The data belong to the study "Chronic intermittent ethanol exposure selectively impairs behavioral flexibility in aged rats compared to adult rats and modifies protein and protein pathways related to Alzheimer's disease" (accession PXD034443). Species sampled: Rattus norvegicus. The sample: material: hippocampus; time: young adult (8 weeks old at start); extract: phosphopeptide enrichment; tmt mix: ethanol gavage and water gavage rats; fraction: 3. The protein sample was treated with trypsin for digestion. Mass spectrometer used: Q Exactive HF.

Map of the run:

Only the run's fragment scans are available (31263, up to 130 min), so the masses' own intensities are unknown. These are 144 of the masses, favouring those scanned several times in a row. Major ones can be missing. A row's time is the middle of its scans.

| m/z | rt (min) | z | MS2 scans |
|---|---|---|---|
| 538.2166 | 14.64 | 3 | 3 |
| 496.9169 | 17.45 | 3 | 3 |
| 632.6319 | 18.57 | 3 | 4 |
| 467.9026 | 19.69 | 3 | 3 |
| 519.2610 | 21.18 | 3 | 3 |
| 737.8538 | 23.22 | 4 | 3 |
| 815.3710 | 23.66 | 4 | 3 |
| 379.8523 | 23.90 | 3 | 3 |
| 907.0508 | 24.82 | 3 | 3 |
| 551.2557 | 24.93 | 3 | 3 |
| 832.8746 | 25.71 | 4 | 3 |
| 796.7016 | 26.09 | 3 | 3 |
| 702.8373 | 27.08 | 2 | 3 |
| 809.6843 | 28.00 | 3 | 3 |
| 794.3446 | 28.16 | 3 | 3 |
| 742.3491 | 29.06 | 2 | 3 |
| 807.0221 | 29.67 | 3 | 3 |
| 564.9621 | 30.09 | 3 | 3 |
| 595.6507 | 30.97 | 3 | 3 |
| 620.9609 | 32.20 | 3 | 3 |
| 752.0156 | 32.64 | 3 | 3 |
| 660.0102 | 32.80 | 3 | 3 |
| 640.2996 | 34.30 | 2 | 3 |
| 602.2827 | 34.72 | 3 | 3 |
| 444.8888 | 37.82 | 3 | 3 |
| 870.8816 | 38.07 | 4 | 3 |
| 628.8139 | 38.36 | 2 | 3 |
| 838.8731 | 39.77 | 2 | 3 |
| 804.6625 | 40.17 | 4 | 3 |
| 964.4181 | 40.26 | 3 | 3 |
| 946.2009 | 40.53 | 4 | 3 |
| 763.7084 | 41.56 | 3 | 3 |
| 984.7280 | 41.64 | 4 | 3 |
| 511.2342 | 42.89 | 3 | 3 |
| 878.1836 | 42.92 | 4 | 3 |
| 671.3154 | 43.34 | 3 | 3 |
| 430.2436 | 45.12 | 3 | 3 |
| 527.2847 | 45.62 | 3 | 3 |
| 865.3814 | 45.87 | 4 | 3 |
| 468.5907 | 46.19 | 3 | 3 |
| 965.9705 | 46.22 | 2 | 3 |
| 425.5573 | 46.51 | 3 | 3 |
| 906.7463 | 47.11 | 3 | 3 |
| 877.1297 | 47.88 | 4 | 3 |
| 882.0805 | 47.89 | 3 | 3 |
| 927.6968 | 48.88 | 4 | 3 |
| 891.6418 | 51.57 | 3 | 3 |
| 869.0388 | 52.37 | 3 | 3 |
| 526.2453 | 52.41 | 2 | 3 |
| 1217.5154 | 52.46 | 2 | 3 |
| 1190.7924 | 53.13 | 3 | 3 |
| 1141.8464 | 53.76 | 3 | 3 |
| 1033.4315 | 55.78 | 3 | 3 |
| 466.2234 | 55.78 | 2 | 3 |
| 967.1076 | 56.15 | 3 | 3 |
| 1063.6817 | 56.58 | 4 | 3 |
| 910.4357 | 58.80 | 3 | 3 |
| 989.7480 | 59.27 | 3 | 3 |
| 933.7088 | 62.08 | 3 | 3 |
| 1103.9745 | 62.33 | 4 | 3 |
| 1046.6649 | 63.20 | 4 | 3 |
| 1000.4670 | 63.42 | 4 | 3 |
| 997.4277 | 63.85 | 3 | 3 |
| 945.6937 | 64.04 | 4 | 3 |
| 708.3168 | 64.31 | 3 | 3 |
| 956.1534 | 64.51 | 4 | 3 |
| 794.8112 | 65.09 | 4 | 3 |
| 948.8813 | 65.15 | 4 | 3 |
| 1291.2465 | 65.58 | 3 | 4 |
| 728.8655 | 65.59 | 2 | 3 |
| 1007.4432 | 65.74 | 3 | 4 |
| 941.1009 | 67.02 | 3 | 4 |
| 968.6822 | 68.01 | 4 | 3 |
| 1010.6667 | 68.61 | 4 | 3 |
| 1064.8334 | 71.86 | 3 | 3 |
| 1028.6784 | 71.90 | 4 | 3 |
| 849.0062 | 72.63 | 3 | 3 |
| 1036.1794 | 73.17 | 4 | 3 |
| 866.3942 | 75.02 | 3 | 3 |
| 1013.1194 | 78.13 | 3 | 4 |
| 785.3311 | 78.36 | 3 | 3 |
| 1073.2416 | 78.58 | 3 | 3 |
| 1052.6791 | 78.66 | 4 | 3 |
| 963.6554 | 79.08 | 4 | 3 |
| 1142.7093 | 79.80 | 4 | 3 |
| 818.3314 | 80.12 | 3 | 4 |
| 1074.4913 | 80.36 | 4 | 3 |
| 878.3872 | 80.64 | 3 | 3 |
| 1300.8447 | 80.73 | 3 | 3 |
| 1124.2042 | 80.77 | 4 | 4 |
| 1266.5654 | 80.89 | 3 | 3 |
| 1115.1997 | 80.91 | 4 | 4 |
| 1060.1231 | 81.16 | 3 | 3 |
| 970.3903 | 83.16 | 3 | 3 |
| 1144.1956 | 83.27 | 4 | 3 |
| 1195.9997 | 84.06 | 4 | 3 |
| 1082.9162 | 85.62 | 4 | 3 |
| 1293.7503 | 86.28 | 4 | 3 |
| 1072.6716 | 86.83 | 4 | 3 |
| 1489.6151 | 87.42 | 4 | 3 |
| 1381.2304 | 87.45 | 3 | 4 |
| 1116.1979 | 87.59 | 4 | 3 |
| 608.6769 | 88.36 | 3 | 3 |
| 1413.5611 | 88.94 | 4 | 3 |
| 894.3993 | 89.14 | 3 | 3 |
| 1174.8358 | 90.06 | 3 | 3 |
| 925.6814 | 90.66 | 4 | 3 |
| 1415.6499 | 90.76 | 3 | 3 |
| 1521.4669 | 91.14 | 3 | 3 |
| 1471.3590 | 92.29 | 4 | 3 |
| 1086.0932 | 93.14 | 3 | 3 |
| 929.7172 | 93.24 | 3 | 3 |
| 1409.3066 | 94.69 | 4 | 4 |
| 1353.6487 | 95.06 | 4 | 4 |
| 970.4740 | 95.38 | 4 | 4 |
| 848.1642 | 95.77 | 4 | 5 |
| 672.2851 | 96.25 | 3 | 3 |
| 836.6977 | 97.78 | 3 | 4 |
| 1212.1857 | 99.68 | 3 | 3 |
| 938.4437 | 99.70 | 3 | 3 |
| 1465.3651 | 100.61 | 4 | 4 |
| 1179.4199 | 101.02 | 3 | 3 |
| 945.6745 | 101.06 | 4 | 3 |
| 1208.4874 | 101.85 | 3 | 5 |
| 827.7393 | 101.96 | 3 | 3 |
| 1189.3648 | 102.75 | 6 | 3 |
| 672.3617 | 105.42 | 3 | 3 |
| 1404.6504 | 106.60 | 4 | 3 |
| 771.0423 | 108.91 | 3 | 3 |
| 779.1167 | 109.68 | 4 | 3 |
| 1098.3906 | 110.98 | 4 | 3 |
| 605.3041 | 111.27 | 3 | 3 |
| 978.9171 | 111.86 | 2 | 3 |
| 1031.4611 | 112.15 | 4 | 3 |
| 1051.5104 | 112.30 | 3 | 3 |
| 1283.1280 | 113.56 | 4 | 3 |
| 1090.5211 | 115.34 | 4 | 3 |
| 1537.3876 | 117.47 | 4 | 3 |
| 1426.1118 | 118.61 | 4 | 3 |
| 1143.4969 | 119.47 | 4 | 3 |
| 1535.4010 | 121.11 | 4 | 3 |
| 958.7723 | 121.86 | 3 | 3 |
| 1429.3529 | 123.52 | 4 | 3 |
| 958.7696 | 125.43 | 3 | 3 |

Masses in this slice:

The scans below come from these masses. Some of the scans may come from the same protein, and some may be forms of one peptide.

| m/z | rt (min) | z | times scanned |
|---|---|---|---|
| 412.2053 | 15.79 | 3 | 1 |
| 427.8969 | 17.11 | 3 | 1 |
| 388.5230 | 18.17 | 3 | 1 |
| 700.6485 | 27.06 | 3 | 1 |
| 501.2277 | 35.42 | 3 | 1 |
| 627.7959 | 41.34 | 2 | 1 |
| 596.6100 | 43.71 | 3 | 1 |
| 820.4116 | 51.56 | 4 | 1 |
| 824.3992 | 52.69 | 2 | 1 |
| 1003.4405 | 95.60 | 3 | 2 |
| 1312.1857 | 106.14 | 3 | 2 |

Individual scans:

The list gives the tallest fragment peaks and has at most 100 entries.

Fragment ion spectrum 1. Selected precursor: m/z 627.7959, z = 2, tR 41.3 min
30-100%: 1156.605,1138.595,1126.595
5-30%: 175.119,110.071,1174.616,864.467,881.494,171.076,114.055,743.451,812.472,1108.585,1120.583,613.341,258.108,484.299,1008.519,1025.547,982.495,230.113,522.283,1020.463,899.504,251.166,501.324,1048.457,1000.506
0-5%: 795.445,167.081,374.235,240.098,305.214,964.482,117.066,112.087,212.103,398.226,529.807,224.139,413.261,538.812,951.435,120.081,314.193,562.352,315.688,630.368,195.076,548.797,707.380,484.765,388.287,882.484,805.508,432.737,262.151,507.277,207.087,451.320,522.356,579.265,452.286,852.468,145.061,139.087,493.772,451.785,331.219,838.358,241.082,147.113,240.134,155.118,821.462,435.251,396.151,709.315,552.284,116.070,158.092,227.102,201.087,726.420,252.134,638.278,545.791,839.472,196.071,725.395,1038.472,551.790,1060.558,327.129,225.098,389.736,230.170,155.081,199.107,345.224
Peak assignments: 112.087: imm R-NH3, 114.055: b1, 158.092: y1-NH3, 171.076: b2, 175.119: y1, 230.113: a3, 240.098: b3-H2O, 258.108: b3, 314.193: y2-NH3, 315.688: y5²⁺, 327.129: b4-H2O, 331.219: y2, 413.261: y3-NH3, 484.299: y4-NH3, 493.772: y9-H3PO4²⁺, 501.324: y4, 522.283: y10-H3PO4²⁺, 613.341: y5-NH3, 630.368: y5, 726.420: y6-NH3, 743.451: y6, 812.472: y7-H3PO4, 899.504: y8-H3PO4, 982.495: b10-H3PO4
Match: [+42.0106]-AGSSS[+79.9663]LEAVRR
Confidence in the match: fair
Also possible: [+42.0106]-AGSS[+79.9663]SLEAVRR [speculative]

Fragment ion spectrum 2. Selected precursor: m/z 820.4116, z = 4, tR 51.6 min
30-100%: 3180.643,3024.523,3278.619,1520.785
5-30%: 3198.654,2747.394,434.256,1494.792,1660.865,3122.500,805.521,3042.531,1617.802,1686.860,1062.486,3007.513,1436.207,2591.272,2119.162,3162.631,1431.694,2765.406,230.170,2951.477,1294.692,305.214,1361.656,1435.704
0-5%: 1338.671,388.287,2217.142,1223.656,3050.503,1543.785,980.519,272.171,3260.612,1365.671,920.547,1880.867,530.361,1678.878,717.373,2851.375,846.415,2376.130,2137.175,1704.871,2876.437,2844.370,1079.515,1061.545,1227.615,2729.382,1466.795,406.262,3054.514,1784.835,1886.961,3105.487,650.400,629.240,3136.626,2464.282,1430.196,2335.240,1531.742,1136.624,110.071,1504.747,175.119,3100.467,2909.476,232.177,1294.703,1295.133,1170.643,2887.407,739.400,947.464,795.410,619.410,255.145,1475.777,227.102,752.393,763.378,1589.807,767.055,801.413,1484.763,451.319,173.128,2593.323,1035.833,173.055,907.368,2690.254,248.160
Peak assignments: 175.119: y1, 255.145: y2-NH3, 272.171: y2, 305.214: tag ion, 406.262: a1, 434.256: b1, 629.240: int. PGEETD, 717.373: b4, 795.410: y12-H3PO4²⁺, 805.521: y4, 846.415: b5, 920.547: y5, 947.464: b6, 1062.486: b7, 1136.624: y7, 1223.656: y8, 1294.692: y9, 1365.671: y19-H2O²⁺, 1466.795: a8, 1494.792: b8, 1520.785: y11, 1589.807: y12-H3PO4, 1660.865: b10-H3PO4, 1686.860: y13-H3PO4, 1784.835: y13, 1886.961: b12-H3PO4, 2119.162: y14-H3PO4, 2217.142: y14, 2335.240: y16-H3PO4, 2376.130: b17-H3PO4, 2464.282: y17-H3PO4, 2593.323: y18-H3PO4, 2747.394: y20-H3PO4, 2909.476: b19-H3PO4, 3278.619: precursor
Match: [+304.2071]-EPGEETDK[+304.2071]PS[+79.9663]PEASSEDTK[+304.2071]PR
Confidence in the match: firm

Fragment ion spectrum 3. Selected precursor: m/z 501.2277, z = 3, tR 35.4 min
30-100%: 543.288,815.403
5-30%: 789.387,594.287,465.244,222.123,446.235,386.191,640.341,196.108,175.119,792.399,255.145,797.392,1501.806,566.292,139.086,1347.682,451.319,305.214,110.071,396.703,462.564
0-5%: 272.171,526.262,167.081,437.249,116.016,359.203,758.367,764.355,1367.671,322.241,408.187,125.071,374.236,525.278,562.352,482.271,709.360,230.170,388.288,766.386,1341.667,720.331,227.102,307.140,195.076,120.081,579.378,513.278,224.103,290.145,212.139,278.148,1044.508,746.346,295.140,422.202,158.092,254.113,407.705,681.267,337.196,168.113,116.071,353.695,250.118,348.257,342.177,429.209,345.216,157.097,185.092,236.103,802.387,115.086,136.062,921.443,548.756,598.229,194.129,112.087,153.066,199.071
Peak assignments: 112.087: imm R-NH3, 157.097: int. PS-CO, 158.092: y1-NH3, 167.081: int. PS-H2O, 175.119: y1, 185.092: int. PS, 255.145: y2-NH3, 272.171: y2, 305.214: tag ion, 342.177: y3-NH3, 359.203: y3, 429.209: y4-NH3, 437.249: a1, 446.235: y4, 465.244: b1, 525.278: y5-H2O, 526.262: y5-NH3, 543.288: y5, 566.292: a2, 594.287: b2, 640.341: y6, 709.360: y7-H3PO4, 764.355: b4-H3PO4
Match: [+304.2071]-C[+57.0215]ETS[+79.9663]PPSSPR
Confidence in the match: good
Also possible: [+304.2071]-C[+57.0215]ET[+79.9663]SPPSSPR [speculative]

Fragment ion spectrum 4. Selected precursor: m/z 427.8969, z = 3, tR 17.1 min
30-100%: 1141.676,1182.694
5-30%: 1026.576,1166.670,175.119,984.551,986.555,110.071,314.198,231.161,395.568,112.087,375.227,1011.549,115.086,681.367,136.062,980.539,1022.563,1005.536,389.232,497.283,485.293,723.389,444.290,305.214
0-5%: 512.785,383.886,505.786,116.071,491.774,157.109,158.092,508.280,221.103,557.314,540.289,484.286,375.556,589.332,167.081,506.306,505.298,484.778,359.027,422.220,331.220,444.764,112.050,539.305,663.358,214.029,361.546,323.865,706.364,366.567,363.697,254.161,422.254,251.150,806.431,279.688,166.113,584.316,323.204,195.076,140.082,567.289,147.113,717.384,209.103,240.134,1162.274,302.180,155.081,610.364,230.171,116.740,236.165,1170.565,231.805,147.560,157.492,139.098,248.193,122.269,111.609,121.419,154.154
Peak assignments: 112.087: imm R-NH3, 157.109: y1-H2O, 158.092: y1-NH3, 166.113: y2²⁺, 175.119: y1, 231.161: b1²⁺, 279.688: b2²⁺, 305.214: tag ion, 331.220: y2, 422.220: precursor-NH3³⁺, 505.298: b6-H3PO4²⁺, 539.305: y4-H2O, 540.289: y4-NH3, 557.314: y4, 723.389: y6-H3PO4
Match: [+304.2071]-RPS[+79.9663]PERR
Confidence in the match: fair

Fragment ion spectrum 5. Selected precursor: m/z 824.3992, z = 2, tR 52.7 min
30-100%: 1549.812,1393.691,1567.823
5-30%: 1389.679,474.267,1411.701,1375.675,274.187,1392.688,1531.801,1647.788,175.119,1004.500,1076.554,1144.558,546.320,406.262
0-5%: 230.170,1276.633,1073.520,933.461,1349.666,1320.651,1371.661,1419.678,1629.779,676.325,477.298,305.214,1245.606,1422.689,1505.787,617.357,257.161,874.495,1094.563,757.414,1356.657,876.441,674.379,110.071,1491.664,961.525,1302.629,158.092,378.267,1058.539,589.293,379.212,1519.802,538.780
Peak assignments: 158.092: y1-NH3, 175.119: y1, 257.161: y2-NH3, 274.187: y2, 305.214: tag ion, 378.267: a1, 406.262: b1, 474.267: y4, 477.298: b2, 546.320: b3-H3PO4, 589.293: y5, 617.357: b4-H3PO4, 674.379: b5-H3PO4, 676.325: y6, 874.495: b7-H3PO4, 876.441: y8, 933.461: y9, 961.525: b8-H3PO4, 1004.500: y10, 1073.520: y11-H3PO4, 1076.554: b9-H3PO4, 1144.558: y12-H3PO4, 1276.633: b11-H3PO4, 1647.788: precursor
Match: [+304.2071]-TAS[+79.9663]AGTVSDAEVR
Confidence in the match: firm

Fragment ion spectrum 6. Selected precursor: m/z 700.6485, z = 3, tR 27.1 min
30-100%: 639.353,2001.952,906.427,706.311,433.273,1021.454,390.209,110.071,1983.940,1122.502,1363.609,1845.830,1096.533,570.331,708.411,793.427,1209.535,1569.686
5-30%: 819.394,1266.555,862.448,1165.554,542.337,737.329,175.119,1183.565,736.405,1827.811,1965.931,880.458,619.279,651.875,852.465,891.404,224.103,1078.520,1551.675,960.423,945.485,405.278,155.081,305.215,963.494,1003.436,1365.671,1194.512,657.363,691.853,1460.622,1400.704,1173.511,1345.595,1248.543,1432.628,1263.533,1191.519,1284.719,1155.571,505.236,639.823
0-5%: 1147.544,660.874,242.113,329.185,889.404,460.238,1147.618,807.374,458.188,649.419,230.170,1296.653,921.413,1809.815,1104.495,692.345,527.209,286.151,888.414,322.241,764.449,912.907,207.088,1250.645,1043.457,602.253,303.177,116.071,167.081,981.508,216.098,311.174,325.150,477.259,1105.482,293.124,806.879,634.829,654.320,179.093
Peak assignments: 110.071: imm H, 155.081: int. PG, 175.119: y1, 216.098: int. SQ, 224.103: int. PGS-H2O, 242.113: int. PGS, 286.151: y2-NH3, 303.177: y2, 305.215: tag ion, 390.209: y3, 405.278: a1, 433.273: b1, 458.188: int. PGSTD, 505.236: y4, 542.337: a2, 570.331: b2, 602.253: y5-NH3, 619.279: y5, 639.353: b3-H3PO4, 692.345: b11-H3PO4²⁺, 706.311: y6, 736.405: b4-H3PO4, 737.329: b3, 793.427: b5-H3PO4, 806.879: b13-H3PO4²⁺, 807.374: b13-H3PO4²⁺+i, 819.394: y7, 880.458: b6-H3PO4, 888.414: y8-H2O, 889.404: y8-NH3, 891.404: b5, 906.427: y8, 960.423: b6-H2O, 981.508: b7-H3PO4, 1003.436: y9-H2O, 1021.454: y9, 1096.533: b8-H3PO4, 1104.495: y10-H2O, 1105.482: y10-NH3, 1122.502: y10, 1183.565: b9-H3PO4, 1191.519: y11-H2O, 1194.512: b8, 1209.535: y11, 1248.543: y12-H2O, 1263.533: b9-H2O, 1266.555: y12, 1296.653: b10-H3PO4, 1345.595: y13-H2O, 1363.609: y13, 1432.628: y14-H3PO4, 1569.686: y15-H3PO4
Match: [+304.2071]-QHS[+79.9663]PGSTDSLSNDSQR
Confidence in the match: firm

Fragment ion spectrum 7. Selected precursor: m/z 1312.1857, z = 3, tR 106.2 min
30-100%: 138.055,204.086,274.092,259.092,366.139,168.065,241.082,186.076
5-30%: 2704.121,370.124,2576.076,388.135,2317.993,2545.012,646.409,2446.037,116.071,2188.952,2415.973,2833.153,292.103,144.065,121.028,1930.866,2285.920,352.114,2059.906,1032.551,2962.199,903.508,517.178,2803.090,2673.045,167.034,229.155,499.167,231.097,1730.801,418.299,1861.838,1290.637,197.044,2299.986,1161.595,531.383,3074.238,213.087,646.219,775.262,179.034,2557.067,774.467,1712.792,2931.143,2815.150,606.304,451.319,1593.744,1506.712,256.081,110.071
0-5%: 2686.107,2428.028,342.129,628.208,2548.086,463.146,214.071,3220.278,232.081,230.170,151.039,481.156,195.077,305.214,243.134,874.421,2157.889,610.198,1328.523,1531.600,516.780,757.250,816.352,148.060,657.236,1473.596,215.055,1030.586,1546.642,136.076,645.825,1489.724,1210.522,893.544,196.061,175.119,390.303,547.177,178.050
Peak assignments: 110.071: imm H, 116.071: y1, 229.155: y2, 305.214: tag ion, 370.124: int. EEE-H2O, 388.135: int. EEE, 390.303: a1, 418.299: b1, 517.178: int. EEEE, 531.383: b2, 646.409: b3, 774.467: b4, 903.508: b5, 1032.551: b6, 1161.595: b7, 1290.637: b8, 1328.523: b19-H2O²⁺, 1506.712: b10, 1593.744: b11, 1712.792: b12-H2O, 1730.801: b12, 1861.838: b13, 1930.866: b14-H3PO4, 2059.906: b15-H3PO4, 2157.889: b15, 2188.952: b16-H3PO4, 2317.993: b17-H3PO4, 2415.973: b17, 2545.012: b18, 2576.076: b19-H3PO4, 2803.090: b20
Match: [+304.2071]-LLDQEEEESESHMS[+79.9663]EEEEEEEEEEEEELP
Confidence in the match: firm

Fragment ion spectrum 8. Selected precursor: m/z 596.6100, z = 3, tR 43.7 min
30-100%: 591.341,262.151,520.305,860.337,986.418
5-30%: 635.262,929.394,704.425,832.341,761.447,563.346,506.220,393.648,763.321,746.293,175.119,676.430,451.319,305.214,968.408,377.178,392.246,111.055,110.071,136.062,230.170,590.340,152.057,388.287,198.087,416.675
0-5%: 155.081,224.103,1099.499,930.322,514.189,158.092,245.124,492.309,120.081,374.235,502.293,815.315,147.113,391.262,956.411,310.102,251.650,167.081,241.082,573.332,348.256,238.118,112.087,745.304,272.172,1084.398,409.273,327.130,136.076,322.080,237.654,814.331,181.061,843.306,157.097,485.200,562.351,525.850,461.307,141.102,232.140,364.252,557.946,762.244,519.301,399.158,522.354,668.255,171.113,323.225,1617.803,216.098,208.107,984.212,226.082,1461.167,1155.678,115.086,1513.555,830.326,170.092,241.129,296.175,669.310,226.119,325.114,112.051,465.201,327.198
Peak assignments: 112.087: imm R-NH3, 155.081: int. GP, 158.092: y1-NH3, 171.113: int. LG, 175.119: y1, 245.124: y2-NH3, 262.151: y2, 305.214: tag ion, 322.080: int. GPS[+79.9663], 364.252: a1, 377.178: y3, 392.246: b1, 416.675: y7-H3PO4²⁺, 465.201: y8-H3PO4²⁺, 492.309: a2, 502.293: b2-H2O, 506.220: y4, 514.189: y8²⁺, 520.305: b2, 563.346: a3, 573.332: b3-H2O, 591.341: b3, 635.262: y5, 676.430: a4, 704.425: b4, 745.304: y6-H2O, 746.293: y6-NH3, 761.447: b5, 763.321: y6, 832.341: y7-H3PO4, 929.394: y8-H3PO4, 930.322: y7, 986.418: y9-H3PO4, 1084.398: y9, 1099.499: y10-H3PO4
Match: [+304.2071]-SQALGPS[+79.9663]QEEDSR
Confidence in the match: firm

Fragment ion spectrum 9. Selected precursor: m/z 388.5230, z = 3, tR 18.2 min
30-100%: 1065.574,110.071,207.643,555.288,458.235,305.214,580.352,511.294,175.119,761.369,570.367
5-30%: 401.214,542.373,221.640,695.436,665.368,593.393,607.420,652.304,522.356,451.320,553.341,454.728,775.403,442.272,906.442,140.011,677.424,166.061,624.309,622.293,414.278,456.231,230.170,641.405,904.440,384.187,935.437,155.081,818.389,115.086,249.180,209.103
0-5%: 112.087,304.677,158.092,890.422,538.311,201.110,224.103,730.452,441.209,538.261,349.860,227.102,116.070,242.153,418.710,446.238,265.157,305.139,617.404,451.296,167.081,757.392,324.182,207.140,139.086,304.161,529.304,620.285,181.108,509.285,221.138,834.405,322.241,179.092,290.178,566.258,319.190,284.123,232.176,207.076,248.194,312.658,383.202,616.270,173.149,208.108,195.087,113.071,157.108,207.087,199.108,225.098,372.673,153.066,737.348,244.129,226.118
Peak assignments: 110.071: imm H, 112.087: imm R-NH3, 157.108: y1-H2O, 158.092: y1-NH3, 175.119: y1, 201.110: y3²⁺, 221.640: b1²⁺, 284.123: int. GPE, 304.161: y2, 304.677: b3-H3PO4²⁺, 305.139: b2²⁺, 305.214: tag ion, 312.658: y6-H3PO4²⁺, 383.202: y3-H2O, 384.187: y3-NH3, 401.214: y3, 414.278: a1, 441.209: y4-NH3, 442.272: b1, 446.238: b6-H3PO4²⁺, 458.235: y4, 511.294: b2-H3PO4, 538.261: y5-NH3, 555.288: y5, 624.309: y6-H3PO4, 665.368: b4-H3PO4
Match: [+304.2071]-HS[+79.9663]PGPER
Confidence in the match: firm

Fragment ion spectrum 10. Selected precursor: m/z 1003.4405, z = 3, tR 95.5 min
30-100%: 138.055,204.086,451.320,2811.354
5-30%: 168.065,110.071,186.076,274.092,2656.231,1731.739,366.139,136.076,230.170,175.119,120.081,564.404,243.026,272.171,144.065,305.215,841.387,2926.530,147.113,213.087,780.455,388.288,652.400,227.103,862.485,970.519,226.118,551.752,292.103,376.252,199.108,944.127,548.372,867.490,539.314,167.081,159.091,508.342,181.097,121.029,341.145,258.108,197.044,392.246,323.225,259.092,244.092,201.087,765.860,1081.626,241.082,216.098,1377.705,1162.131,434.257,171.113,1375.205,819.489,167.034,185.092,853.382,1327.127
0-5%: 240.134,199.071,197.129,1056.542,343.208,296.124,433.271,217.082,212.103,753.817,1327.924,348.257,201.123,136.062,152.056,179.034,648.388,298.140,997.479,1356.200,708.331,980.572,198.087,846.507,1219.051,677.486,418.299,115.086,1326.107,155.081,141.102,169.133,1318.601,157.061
Peak assignments: 136.076: imm Y, 175.119: y1, 272.171: y2, 305.215: tag ion, 348.257: a1, 376.252: b1, 539.314: b2, 551.752: y9-H3PO4²⁺, 652.400: b3, 780.455: b4, 867.490: b5, 980.572: b6, 1081.626: b7
Match: [+304.2071]-AYLQSITPQGYS[+79.9663]DSEERES[+79.9663]MPR
Confidence in the match: speculative
Also possible: [+304.2071]-AYLQSITPQGYS[+79.9663]DS[+79.9663]EERESMPR [speculative]; [+304.2071]-AYLQSITPQGY[+79.9663]SDSEERES[+79.9663]MPR [speculative]; [+304.2071]-AYLQSITPQGY[+79.9663]SDS[+79.9663]EERESMPR [speculative]

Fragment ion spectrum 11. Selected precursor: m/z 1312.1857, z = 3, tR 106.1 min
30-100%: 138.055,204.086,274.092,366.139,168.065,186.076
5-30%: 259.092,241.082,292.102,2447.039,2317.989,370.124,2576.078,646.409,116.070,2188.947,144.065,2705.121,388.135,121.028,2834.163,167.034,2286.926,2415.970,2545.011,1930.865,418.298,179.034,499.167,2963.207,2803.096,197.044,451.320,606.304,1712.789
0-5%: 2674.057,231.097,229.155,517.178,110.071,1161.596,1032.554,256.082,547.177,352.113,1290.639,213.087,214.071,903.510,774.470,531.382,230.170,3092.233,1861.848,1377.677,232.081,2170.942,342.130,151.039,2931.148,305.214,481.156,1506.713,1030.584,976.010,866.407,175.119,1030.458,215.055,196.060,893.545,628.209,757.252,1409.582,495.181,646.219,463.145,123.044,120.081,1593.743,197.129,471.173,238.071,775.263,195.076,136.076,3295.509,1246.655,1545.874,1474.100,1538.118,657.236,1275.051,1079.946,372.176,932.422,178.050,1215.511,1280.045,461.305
Same precursor as scan 7 and at about the same time. Shared peaks include scan 7's b10, b11, b13, b17, b18, b20, y1 and y2.
Peak assignments: 110.071: imm H, 116.070: y1, 229.155: y2, 305.214: tag ion, 370.124: int. EEE-H2O, 372.176: int. EEL, 388.135: int. EEE, 418.298: b1, 517.178: int. EEEE, 531.382: b2, 646.409: b3, 774.470: b4, 903.510: b5, 1030.458: b15-H3PO4²⁺, 1032.554: b6, 1161.596: b7, 1290.639: b8, 1377.677: b9, 1506.713: b10, 1593.743: b11, 1712.789: b12-H2O, 1861.848: b13, 1930.865: b14-H3PO4, 2188.947: b16-H3PO4, 2286.926: b16, 2317.989: b17-H3PO4, 2415.970: b17, 2447.039: b18-H3PO4, 2545.011: b18, 2576.078: b19-H3PO4, 2674.057: b19, 2705.121: b20-H3PO4, 2803.096: b20, 2834.163: b21-H3PO4, 2963.207: b22-H3PO4, 3092.233: b23-H3PO4
Match: [+304.2071]-LLDQEEEESESHMS[+79.9663]EEEEEEEEEEEEELP
Confidence in the match: good

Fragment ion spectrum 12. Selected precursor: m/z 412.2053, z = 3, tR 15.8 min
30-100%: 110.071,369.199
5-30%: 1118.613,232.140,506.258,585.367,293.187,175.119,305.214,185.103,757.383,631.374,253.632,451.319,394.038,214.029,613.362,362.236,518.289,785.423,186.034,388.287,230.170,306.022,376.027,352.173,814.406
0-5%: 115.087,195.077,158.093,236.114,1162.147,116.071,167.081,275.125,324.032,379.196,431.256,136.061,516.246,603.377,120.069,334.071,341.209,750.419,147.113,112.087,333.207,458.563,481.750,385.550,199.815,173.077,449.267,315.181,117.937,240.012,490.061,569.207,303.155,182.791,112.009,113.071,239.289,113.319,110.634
Peak assignments: 110.071: imm H, 112.087: imm R-NH3, 158.093: y1-NH3, 175.119: y1, 185.103: y3²⁺, 232.140: y2, 253.632: y4²⁺, 275.125: int. HH, 305.214: tag ion, 352.173: y3-NH3, 362.236: b1, 369.199: y3, 431.256: b2-H2O, 449.267: b2, 506.258: y4, 518.289: b3-H3PO4, 631.374: b4-H3PO4
Match: [+304.2071]-GSS[+79.9663]LHHGR
Confidence in the match: good

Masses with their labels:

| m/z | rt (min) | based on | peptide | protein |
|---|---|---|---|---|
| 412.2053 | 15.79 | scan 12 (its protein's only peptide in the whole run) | [+304.2071]-GSS[+79.9663]LHHGR | Ppfia1 (rests on one peptide) |
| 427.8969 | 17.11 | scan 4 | [+304.2071]-RPS[+79.9663]PERR (uncertain) | Cbfa2t2, if the peptide is right |
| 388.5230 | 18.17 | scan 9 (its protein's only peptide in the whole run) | [+304.2071]-HS[+79.9663]PGPER | Clip2 (rests on one peptide) |
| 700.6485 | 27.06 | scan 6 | [+304.2071]-QHS[+79.9663]PGSTDSLSNDSQR | Cbfa2t2 |
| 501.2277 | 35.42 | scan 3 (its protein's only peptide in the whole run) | [+304.2071]-C[+57.0215]ETS[+79.9663]PPSSPR (site uncertain) | Ppfia1 (rests on one peptide) |
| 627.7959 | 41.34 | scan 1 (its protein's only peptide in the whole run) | [+42.0106]-AGSSS[+79.9663]LEAVRR (site uncertain) | Tpm1 (or a close relative) (rests on one peptide) |
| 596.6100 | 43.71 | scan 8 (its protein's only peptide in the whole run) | [+304.2071]-SQALGPS[+79.9663]QEEDSR | Jcad (rests on one peptide) |
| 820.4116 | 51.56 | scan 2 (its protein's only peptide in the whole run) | [+304.2071]-EPGEETDK[+304.2071]PS[+79.9663]PEASSEDTK[+304.2071]PR | Ogfrl1 (rests on one peptide) |
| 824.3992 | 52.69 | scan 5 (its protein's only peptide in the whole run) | [+304.2071]-TAS[+79.9663]AGTVSDAEVR | Raph1 (rests on one peptide) |
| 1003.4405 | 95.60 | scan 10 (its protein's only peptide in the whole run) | [+304.2071]-AYLQSITPQGYS[+79.9663]DSEERES[+79.9663]MPR (site uncertain) | Zeb2 (rests on one peptide) |
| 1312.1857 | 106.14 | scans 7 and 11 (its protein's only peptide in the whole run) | [+304.2071]-LLDQEEEESESHMS[+79.9663]EEEEEEEEEEEEELP | Mterf4 (rests on one peptide) |

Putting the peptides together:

- Scans 3 and 12: 2 peptides of PTPRF interacting protein alpha 1 (Ppfia1, A0A0G2K3L9). These scans cover residues 542-549 and 772-781 of its 1266 residues.